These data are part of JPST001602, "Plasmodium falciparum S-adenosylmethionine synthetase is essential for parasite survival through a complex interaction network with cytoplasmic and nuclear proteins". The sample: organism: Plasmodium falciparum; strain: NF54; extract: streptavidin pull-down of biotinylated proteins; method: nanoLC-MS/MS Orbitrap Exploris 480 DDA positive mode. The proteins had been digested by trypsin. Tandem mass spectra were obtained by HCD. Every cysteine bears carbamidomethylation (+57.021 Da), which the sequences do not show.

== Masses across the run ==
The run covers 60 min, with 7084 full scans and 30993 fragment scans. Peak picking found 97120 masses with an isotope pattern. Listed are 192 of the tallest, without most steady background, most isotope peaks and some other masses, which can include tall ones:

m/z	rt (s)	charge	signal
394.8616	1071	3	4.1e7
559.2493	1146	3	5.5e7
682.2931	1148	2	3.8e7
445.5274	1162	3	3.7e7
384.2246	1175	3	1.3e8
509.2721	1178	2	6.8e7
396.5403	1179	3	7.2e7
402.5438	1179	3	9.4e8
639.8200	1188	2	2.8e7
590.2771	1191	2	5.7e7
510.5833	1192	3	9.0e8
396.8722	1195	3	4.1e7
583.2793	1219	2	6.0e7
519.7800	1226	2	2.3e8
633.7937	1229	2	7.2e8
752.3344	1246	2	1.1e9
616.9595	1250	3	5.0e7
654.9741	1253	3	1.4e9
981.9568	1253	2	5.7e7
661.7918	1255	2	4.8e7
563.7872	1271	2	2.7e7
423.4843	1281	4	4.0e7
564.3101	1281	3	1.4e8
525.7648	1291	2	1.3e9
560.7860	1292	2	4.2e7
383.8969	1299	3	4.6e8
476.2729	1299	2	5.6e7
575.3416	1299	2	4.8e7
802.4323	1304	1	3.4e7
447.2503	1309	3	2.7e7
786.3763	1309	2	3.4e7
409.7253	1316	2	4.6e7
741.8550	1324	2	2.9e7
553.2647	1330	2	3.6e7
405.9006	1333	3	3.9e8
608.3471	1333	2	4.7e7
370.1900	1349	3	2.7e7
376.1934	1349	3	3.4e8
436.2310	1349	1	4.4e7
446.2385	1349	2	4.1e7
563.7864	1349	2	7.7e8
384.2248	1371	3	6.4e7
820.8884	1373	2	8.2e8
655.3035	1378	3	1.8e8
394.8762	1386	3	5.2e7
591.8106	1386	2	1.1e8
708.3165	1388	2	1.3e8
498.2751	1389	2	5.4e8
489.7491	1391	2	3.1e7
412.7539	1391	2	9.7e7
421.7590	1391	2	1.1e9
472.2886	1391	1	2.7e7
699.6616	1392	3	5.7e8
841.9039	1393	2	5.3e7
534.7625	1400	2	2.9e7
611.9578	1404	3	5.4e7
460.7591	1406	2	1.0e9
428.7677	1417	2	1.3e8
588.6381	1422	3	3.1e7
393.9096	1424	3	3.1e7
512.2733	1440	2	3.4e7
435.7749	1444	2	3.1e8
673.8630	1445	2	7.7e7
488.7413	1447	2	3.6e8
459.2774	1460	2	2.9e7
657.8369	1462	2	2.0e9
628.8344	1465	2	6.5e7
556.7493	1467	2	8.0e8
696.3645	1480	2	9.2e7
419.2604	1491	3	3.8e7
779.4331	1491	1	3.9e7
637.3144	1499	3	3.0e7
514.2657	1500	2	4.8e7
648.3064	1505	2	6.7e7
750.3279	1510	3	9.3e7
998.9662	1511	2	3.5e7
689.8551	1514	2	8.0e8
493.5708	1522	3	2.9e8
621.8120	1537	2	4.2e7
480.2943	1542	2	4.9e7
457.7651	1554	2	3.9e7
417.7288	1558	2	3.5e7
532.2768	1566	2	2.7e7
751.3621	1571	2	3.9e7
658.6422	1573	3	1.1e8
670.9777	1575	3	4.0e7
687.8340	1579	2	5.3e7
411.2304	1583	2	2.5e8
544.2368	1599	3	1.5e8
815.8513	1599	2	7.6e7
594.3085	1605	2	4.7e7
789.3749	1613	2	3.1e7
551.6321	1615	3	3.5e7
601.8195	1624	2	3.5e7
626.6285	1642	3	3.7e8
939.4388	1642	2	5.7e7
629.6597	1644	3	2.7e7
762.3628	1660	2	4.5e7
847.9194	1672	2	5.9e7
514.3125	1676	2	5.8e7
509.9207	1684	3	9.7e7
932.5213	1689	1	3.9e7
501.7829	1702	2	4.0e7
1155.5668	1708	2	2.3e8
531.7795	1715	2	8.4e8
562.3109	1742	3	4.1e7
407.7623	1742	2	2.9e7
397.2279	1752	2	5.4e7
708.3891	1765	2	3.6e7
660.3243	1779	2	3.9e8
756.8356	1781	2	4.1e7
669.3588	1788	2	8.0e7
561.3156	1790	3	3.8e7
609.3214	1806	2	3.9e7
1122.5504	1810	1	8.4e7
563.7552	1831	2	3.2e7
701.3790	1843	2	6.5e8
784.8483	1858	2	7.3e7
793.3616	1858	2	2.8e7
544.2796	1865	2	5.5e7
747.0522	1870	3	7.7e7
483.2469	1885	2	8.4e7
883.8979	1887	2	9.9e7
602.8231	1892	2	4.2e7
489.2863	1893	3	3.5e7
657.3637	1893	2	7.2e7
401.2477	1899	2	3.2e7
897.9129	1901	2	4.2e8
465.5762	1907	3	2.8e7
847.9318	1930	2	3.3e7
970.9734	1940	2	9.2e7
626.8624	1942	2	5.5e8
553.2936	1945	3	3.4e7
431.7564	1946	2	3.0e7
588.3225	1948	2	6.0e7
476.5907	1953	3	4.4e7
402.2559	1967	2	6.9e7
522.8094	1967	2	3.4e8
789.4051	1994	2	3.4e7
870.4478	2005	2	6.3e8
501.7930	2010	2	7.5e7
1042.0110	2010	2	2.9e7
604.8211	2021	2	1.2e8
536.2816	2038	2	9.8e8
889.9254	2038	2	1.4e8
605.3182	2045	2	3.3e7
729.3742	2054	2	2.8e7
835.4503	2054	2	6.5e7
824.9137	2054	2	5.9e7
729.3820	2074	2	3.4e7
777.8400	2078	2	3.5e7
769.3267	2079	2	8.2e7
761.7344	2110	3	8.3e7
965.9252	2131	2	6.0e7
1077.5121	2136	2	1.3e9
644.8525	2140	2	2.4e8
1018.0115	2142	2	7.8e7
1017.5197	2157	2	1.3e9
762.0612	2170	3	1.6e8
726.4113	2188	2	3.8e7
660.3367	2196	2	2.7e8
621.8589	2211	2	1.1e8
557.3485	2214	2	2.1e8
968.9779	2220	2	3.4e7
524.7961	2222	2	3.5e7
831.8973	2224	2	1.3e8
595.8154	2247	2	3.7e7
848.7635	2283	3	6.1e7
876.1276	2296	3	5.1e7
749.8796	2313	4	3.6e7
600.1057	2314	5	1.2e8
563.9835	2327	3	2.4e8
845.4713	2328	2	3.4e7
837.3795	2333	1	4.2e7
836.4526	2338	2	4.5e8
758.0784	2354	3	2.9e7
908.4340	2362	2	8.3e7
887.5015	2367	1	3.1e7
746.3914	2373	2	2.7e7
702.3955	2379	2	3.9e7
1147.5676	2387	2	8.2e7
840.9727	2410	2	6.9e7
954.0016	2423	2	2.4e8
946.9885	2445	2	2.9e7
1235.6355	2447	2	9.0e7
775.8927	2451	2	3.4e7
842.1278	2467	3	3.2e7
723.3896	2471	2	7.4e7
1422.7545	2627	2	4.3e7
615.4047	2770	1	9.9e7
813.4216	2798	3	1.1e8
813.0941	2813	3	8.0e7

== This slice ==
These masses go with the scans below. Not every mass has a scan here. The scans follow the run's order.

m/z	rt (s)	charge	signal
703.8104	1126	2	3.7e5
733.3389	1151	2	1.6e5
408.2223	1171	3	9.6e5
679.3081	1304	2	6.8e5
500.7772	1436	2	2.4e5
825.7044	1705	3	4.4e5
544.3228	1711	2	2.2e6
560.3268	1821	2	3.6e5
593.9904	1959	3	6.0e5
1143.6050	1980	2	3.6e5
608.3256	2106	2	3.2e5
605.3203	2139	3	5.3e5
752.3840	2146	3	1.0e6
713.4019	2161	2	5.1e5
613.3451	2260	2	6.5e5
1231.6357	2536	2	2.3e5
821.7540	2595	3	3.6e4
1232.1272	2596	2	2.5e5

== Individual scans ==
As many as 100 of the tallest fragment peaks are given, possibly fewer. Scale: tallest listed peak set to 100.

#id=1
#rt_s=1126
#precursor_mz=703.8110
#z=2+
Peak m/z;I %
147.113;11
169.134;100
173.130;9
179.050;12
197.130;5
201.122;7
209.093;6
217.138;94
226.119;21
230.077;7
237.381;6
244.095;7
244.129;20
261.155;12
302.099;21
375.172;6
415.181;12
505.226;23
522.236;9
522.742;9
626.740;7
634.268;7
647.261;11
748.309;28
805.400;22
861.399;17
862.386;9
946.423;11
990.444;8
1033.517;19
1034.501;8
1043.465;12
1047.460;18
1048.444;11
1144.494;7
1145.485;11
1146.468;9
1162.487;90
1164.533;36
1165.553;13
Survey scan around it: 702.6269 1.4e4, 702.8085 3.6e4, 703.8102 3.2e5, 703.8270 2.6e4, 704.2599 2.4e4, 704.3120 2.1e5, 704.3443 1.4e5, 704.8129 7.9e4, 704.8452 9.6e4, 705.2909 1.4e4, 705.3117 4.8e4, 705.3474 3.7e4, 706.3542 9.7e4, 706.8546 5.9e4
Assignment: LMN(+0.98)GEINEDENK (almost certain)
What each peak is: 147.113 y1, 217.138 a2, 244.095 internal NE, 244.129 y2-NH3, 261.155 y2, 302.099 internal N(+0.98)GE, 415.181 internal N(+0.98)GEI, 505.226 y4, 634.268 y5, 647.261 y11++, 748.309 y6, 861.399 y7, 990.444 y8, 1047.460 y9, 1144.494 y10-H2O, 1146.468 b10, 1162.487 y10

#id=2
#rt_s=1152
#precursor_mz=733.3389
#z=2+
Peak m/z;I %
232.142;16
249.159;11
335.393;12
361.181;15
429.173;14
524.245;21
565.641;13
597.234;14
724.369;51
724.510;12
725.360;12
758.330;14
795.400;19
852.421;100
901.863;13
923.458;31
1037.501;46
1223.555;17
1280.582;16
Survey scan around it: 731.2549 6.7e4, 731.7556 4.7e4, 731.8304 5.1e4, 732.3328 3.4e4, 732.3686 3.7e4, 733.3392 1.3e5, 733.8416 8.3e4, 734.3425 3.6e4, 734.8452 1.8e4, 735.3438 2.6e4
Assignment: unknown

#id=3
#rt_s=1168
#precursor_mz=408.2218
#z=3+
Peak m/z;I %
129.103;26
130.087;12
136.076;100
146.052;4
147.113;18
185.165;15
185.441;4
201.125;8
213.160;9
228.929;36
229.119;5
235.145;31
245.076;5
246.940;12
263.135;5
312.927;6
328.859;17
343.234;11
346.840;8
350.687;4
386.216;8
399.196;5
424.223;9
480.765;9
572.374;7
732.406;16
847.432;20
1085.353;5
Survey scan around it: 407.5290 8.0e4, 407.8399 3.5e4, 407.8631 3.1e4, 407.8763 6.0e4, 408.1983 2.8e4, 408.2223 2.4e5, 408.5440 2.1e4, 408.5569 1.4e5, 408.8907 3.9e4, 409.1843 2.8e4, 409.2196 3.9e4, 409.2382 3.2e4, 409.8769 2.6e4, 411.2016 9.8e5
Assignment: YVLDCTKPVK (almost certain)
What each peak is: 129.103 y1-H2O, 130.087 y1-NH3, 136.076 imm(Y), 147.113 y1, 185.165 internal VL-CO, 201.125 internal LD-CO, 213.160 internal VL, 229.119 internal LD, 235.145 a2, 263.135 b2, 343.234 y3, 424.223 y7++, 480.765 y8++, 572.374 y5, 732.406 y6, 847.432 y7

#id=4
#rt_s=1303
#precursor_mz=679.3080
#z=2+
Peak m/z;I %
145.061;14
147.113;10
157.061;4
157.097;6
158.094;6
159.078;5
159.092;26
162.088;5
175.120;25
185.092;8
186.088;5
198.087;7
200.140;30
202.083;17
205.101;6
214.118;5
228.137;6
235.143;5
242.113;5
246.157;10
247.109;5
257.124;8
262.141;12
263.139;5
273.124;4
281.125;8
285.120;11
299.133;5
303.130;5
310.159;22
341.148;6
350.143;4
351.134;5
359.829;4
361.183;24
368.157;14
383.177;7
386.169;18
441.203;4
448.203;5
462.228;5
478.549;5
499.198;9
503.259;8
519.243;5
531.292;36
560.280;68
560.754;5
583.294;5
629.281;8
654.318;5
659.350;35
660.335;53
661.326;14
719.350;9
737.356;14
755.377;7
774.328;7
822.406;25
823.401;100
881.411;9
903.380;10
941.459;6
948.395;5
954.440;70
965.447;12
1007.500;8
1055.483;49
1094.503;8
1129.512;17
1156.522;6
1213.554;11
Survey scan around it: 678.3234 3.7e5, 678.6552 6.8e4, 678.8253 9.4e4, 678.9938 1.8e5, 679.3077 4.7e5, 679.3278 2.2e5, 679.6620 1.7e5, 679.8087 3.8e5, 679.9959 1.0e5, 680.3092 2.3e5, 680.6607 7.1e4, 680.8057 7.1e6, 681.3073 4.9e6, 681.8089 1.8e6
Assignment: SGGTTMYEGIGER (almost certain)
What each peak is: 145.061 b2, 158.094 y1-NH3, 159.078 internal GT, 175.120 y1, 202.083 b3, 228.137 internal GIG, 285.120 b4-H2O, 303.130 b4, 361.183 y3, 386.169 b5-H2O, 519.243 y9-H2O++, 531.292 y5, 660.335 y6, 823.401 y7, 954.440 y8, 1055.483 y9, 1156.522 y10, 1213.554 y11

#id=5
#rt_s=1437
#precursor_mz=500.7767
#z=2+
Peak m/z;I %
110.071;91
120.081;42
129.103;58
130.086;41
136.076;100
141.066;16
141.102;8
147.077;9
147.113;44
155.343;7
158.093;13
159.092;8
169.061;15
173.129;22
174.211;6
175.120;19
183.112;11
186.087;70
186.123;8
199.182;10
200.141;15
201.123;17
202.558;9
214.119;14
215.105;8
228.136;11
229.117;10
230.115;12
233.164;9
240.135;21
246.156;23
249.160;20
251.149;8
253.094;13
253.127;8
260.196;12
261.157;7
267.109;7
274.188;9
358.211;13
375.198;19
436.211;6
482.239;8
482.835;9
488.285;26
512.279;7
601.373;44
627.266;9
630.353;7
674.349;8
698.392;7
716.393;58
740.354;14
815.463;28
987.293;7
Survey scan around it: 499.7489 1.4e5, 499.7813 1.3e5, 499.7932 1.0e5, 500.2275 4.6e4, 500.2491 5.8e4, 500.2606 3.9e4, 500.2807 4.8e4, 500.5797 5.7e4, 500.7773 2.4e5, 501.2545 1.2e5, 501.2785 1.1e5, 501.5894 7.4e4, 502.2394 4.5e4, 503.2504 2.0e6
Assignment: ANVDLIEAR (almost certain)
What each peak is: 158.093 a2, 169.061 b2-NH3, 175.120 y1, 186.087 b2, 246.156 y2, 375.198 y3, 488.285 y4, 601.373 y5, 698.392 y6-H2O, 716.393 y6, 815.463 y7

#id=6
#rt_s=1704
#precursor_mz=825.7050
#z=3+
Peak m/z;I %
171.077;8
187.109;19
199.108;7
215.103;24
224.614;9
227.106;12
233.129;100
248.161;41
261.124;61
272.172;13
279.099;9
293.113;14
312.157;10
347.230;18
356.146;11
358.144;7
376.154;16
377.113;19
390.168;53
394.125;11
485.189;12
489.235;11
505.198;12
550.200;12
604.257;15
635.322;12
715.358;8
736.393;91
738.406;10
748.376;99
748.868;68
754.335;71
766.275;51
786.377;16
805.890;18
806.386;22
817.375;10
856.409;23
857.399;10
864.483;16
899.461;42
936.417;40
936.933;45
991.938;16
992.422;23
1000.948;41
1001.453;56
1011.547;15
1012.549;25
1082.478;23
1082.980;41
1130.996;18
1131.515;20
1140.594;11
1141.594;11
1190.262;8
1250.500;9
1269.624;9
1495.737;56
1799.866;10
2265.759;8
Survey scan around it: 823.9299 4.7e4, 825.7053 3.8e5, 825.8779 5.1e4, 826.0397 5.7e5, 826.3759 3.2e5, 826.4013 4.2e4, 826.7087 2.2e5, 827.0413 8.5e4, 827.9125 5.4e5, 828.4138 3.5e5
Assignment: VDPYECTDPEEEFKPYEVTK (almost certain)
What each peak is: 187.109 a2, 215.103 b2, 233.129 internal PY-CO, 248.161 y2, 261.124 internal PY, 293.113 internal YE, 312.157 b3, 347.230 y3, 356.146 internal PEE, 376.154 internal DPY, 377.113 internal CTD, 390.168 internal PYE, 485.189 internal PEEE, 489.235 internal PYEV, 505.198 internal DPYE, 550.200 internal PYEC, 604.257 b5, 635.322 y10++, 736.393 y6, 748.376 y12++, 754.335 y18+++, 766.275 internal PYECTD, 805.890 y13++, 806.386 y13++ isotope, 856.409 y14++, 864.483 y7, 936.417 y15++, 991.938 y16-H2O++, 992.422 y16-NH3++, 1000.948 y16++, 1001.453 y16++ isotope, 1011.547 y8, 1082.478 y17++, 1082.980 y17++ isotope, 1130.996 y18++, 1140.594 y9, 1141.594 y9 isotope, 1269.624 y10, 1495.737 y12

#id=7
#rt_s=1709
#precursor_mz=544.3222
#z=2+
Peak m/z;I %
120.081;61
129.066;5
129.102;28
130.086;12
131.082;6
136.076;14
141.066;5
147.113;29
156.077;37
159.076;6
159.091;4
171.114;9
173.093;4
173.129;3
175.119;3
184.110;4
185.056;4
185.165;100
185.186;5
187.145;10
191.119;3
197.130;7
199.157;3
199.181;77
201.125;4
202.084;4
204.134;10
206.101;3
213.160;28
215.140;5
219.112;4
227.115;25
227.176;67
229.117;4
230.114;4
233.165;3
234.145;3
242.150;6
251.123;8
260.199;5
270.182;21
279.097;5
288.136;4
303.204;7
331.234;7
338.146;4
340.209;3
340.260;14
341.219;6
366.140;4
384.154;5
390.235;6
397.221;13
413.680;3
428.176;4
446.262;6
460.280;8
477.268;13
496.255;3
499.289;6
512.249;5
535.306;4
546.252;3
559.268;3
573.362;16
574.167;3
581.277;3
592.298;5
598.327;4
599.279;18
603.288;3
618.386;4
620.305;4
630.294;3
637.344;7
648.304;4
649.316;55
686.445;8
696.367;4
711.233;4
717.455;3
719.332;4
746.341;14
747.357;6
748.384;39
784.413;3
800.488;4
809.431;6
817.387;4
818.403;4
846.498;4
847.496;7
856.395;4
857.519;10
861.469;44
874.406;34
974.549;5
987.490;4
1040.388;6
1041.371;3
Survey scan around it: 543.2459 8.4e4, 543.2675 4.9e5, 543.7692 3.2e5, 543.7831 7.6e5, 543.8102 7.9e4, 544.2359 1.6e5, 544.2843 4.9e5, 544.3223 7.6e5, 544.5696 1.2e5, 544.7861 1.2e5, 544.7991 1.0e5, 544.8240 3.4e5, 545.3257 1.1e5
Assignment: LLLVGDSSVGK (almost certain)
What each peak is: 129.102 y1-H2O, 130.086 y1-NH3, 147.113 y1, 199.181 a2, 204.134 y2, 227.176 b2, 270.182 internal LVG, 288.136 y6-NH3++, 303.204 y3, 340.260 b3, 390.235 y4, 477.268 y5, 592.298 y6, 649.316 y7, 748.384 y8, 861.469 y9, 974.549 y10

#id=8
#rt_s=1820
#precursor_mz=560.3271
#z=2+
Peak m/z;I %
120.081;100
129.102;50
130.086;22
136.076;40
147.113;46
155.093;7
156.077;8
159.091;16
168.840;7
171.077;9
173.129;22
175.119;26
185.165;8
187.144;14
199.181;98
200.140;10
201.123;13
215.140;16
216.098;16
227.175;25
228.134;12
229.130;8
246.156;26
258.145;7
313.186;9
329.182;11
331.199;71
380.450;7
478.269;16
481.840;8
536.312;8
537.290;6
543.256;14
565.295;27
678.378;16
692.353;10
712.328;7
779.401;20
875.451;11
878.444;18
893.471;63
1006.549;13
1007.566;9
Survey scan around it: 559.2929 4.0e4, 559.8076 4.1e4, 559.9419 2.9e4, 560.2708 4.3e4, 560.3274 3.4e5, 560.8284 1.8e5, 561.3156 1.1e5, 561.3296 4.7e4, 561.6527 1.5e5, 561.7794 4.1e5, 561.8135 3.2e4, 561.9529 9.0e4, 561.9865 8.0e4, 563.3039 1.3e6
Assignment: LLNTISFPSK (almost certain)
What each peak is: 120.081 imm(F), 129.102 y1-H2O, 130.086 y1-NH3, 147.113 y1, 173.129 internal IS-CO, 187.144 internal TI-CO, 199.181 a2, 200.140 internal LN-CO, 201.123 internal IS, 215.140 internal TI, 216.098 internal NT, 227.175 b2, 228.134 internal LN, 313.186 y3-H2O, 329.182 internal LNT, 331.199 y3, 478.269 y4, 565.295 y5, 678.378 y6, 875.451 y8-H2O, 893.471 y8, 1006.549 y9

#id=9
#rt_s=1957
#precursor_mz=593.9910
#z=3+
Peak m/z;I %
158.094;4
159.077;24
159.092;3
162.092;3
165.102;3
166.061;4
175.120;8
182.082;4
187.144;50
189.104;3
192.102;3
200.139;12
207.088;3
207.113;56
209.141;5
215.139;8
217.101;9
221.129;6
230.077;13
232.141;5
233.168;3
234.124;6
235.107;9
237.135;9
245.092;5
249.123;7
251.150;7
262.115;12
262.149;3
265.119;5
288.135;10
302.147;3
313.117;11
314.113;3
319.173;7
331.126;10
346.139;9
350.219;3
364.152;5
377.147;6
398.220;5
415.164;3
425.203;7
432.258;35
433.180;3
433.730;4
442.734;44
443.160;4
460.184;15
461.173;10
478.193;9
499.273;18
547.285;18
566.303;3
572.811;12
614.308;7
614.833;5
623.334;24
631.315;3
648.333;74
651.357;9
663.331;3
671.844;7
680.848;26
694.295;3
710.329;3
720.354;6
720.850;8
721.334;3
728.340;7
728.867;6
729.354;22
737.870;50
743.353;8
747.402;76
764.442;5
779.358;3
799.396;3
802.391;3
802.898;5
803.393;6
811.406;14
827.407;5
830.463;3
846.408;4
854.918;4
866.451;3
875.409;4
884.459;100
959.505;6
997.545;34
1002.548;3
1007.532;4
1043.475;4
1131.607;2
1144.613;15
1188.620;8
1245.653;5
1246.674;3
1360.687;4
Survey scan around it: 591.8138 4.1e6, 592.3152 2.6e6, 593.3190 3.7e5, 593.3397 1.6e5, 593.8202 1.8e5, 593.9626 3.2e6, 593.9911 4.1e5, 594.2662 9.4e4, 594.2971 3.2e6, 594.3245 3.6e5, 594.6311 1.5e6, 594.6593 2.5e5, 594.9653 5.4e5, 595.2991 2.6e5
Assignment: TIYTIGETHILIYDK (highly likely)
What each peak is: 187.144 a2, 215.139 b2, 425.203 y3, 566.303 y9++, 651.357 y11++, 764.442 y6, 1002.548 y8, 1131.607 y9, 1188.620 y10

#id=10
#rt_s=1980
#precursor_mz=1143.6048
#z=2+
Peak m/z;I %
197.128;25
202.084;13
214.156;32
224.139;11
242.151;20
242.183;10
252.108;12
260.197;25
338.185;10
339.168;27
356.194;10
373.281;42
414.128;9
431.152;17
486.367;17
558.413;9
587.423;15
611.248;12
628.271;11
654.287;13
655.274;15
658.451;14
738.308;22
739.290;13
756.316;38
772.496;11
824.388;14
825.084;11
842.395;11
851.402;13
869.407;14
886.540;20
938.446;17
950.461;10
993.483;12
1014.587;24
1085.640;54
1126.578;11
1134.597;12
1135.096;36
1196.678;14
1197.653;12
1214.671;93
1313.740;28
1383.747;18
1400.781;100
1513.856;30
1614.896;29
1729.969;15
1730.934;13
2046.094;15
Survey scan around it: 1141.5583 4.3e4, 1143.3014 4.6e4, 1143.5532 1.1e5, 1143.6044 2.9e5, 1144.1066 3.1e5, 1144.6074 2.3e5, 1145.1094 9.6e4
Assignment: QINSNDTLSVEAQNNATILLK (almost certain)
What each peak is: 202.084 internal NS, 214.156 a2, 224.139 b2-H2O, 242.151 b2, 260.197 y2, 338.185 b3-H2O, 339.168 b3-NH3, 356.194 b3, 373.281 y3, 431.152 internal NSND, 486.367 y4, 587.423 y5, 654.287 b6-H2O, 655.274 b6-NH3, 658.451 y6, 756.316 b7-NH3, 772.496 y7, 869.407 b8-NH3, 886.540 y8, 1014.587 y9, 1085.640 y10, 1134.597 parent-H2O++, 1135.096 parent-NH3++, 1196.678 y11-H2O, 1197.653 y11-NH3, 1214.671 y11, 1313.740 y12, 1383.747 y13-NH3, 1400.781 y13, 1513.856 y14, 1614.896 y15

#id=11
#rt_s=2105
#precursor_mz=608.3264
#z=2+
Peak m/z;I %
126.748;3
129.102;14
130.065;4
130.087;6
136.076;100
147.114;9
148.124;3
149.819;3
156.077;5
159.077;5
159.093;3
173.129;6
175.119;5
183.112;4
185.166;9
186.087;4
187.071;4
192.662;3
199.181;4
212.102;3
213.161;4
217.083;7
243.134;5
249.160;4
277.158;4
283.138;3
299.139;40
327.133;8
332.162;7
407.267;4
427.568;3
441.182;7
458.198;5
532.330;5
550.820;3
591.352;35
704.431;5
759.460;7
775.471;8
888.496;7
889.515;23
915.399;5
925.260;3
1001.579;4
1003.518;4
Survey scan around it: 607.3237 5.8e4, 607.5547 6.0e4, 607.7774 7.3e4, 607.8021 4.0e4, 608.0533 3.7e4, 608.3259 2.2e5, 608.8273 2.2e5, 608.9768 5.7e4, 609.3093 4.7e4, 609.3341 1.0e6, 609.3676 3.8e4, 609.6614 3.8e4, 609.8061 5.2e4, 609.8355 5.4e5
Assignment: YYNALPSFLK (almost certain)
What each peak is: 129.102 y1-H2O, 130.087 y1-NH3, 136.076 imm(Y), 147.114 y1, 186.087 internal NA, 299.139 a2, 327.133 b2, 332.162 internal PSF, 407.267 y3, 441.182 b3, 591.352 y5, 704.431 y6, 775.471 y7, 889.515 y8

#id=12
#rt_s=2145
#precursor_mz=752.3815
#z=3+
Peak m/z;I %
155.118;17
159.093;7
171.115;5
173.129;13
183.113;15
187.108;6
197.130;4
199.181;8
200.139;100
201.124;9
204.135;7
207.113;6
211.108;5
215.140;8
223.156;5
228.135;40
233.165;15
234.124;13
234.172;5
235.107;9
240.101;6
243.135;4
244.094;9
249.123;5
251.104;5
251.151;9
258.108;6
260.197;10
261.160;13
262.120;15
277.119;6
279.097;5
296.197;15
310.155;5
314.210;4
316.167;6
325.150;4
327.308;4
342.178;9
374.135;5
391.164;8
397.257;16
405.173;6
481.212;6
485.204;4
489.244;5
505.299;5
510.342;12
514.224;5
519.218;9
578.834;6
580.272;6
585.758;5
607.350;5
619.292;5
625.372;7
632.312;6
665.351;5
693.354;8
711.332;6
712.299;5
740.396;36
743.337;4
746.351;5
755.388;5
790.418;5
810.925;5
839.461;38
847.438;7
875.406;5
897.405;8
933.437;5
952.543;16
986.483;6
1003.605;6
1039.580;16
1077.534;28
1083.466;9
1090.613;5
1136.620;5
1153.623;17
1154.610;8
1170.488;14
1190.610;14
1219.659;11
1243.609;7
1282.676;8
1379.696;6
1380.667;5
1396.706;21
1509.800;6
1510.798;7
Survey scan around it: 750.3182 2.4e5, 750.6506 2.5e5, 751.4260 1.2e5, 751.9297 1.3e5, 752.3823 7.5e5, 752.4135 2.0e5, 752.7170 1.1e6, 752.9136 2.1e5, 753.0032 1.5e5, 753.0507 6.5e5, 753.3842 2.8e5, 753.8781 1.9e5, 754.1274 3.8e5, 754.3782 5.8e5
Assignment: NINFEQINENSLVDDIHIK (almost certain)
What each peak is: 173.129 internal SL-CO, 183.113 internal SL-H2O, 200.139 a2, 201.124 internal SL, 211.108 b2-NH3, 223.156 internal IH-CO, 228.135 b2, 234.124 internal NF-CO, 244.094 internal NE, 249.123 internal FE-CO, 251.151 internal IH, 258.108 internal EQ, 260.197 y2, 262.120 internal NF, 277.119 internal FE, 325.150 b3-NH3, 342.178 b3, 391.164 internal NFE, 397.257 y3, 489.244 b4, 510.342 y4, 519.218 internal NFEQ, 607.350 y5-H2O, 625.372 y5, 740.396 y6, 746.351 b6, 755.388 y13++, 810.925 y14-NH3++, 839.461 y7, 952.543 y8, 1039.580 y9, 1153.623 y10, 1282.676 y11, 1379.696 y12-NH3, 1396.706 y12, 1509.800 y13, 1510.798 y13 isotope

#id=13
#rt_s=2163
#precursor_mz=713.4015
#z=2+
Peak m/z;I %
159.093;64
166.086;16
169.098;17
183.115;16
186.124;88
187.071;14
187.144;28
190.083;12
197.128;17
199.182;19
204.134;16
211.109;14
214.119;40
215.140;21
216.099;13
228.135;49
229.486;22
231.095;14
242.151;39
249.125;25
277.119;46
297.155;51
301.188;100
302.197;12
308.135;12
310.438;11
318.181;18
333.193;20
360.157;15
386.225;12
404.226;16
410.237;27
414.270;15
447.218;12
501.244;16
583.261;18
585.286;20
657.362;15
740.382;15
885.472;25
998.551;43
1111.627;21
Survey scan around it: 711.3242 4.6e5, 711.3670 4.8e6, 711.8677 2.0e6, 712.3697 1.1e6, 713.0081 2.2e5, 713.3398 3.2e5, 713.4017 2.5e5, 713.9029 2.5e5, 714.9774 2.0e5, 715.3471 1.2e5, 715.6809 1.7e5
Assignment: NVTIIDIGDALPGK (almost certain)
What each peak is: 186.124 a2, 187.071 internal DA, 187.144 internal TI-CO, 197.128 internal TI-H2O, 204.134 y2, 214.119 b2, 215.140 internal TI, 297.155 b3-H2O, 301.188 y3, 410.237 b4-H2O, 414.270 y4, 657.362 y7, 885.472 y9, 998.551 y10, 1111.627 y11

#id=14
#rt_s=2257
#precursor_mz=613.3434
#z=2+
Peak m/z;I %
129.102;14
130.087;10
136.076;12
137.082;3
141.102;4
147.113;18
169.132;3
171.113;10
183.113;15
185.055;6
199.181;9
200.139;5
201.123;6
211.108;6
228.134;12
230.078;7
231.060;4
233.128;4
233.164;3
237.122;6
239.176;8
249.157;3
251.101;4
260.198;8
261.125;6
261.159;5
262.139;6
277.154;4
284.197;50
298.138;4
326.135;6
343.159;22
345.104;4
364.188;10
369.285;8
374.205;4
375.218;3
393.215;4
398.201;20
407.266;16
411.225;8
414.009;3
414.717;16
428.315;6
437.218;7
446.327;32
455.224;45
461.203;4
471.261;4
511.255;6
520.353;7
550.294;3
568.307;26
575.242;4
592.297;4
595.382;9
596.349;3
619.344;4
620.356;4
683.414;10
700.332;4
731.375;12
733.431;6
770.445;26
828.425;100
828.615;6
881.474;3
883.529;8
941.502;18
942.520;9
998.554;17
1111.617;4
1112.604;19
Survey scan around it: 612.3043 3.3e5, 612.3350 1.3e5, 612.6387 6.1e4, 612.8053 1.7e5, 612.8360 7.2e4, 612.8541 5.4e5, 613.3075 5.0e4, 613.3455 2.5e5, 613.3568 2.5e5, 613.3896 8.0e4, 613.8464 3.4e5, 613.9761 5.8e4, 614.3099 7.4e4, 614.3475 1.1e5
Assignment: INDLSYIFLK (highly likely)
What each peak is: 129.102 y1-H2O, 130.087 y1-NH3, 136.076 imm(Y), 147.113 y1, 200.139 a2, 211.108 b2-NH3, 228.134 b2, 260.198 y2, 326.135 b3-NH3, 343.159 b3, 364.188 internal LSY, 407.266 y3, 511.255 internal SYIF, 520.353 y4, 683.414 y5, 770.445 y6, 883.529 y7, 998.554 y8, 1112.604 y9

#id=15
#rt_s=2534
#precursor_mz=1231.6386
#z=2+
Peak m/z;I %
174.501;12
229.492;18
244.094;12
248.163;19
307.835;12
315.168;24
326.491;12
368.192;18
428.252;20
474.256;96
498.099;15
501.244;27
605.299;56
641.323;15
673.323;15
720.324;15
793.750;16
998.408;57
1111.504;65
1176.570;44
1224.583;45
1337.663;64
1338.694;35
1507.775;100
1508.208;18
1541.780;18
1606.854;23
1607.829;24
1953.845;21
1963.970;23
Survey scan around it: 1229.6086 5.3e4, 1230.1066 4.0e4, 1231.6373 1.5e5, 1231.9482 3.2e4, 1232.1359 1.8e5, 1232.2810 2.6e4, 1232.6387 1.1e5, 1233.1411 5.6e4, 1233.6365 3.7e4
Assignment: LNGTLDQNVGILILYDDMPETK (highly likely)
What each peak is: 244.094 internal DQ, 248.163 y2, 368.192 b4-H2O, 474.256 y4, 605.299 y5, 720.324 y6, 998.408 y8, 1111.504 y9, 1224.583 y10, 1337.663 y11, 1507.775 y13, 1606.854 y14, 1963.970 y17

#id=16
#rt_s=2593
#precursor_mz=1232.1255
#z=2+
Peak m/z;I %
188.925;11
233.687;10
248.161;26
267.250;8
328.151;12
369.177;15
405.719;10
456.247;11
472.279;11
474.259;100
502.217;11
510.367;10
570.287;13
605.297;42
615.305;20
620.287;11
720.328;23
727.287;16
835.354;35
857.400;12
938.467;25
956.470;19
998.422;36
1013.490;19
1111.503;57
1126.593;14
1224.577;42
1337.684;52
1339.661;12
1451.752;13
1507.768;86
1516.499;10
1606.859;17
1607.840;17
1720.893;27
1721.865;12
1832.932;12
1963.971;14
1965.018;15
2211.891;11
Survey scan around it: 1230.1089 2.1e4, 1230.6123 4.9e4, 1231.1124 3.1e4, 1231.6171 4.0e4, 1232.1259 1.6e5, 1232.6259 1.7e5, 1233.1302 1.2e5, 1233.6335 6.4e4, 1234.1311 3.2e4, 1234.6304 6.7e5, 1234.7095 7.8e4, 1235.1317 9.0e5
Compared with scan 15, this peptide measures about 0.97 Da heavier. Recurring here: scan 15's y6, y8, y9, y10, y11, y13, y14 and y17.
Assignment: LN(+0.98)GTLDQNVGILILYDDMPETK (highly likely)
What each peak is: 248.161 y2, 328.151 internal PET, 369.177 b4-H2O, 456.247 y4-H2O, 474.259 y4, 605.297 y5, 615.305 b6, 720.328 y6, 835.354 y7, 857.400 b8, 938.467 b9-H2O, 956.470 b9, 998.422 y8, 1013.490 b10, 1111.503 y9, 1126.593 b11, 1224.577 y10, 1337.684 y11, 1507.768 y13, 1606.859 y14, 1720.893 y15, 1963.971 y17

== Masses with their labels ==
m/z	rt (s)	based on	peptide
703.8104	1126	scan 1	LMN(+0.98)GEINEDENK
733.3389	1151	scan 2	unlabelled
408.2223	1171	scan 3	YVLDCTKPVK
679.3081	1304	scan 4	SGGTTMYEGIGER
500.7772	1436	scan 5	ANVDLIEAR
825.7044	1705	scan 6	VDPYECTDPEEEFKPYEVTK
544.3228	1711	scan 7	LLLVGDSSVGK
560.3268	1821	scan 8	LLNTISFPSK
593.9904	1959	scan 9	TIYTIGETHILIYDK
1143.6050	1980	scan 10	QINSNDTLSVEAQNNATILLK
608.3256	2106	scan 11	YYNALPSFLK
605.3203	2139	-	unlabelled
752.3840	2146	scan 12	NINFEQINENSLVDDIHIK
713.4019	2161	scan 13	NVTIIDIGDALPGK
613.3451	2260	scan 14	INDLSYIFLK
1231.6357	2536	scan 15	LNGTLDQNVGILILYDDMPETK
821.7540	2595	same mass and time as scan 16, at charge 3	LN(+0.98)GTLDQNVGILILYDDMPETK
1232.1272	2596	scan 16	LN(+0.98)GTLDQNVGILILYDDMPETK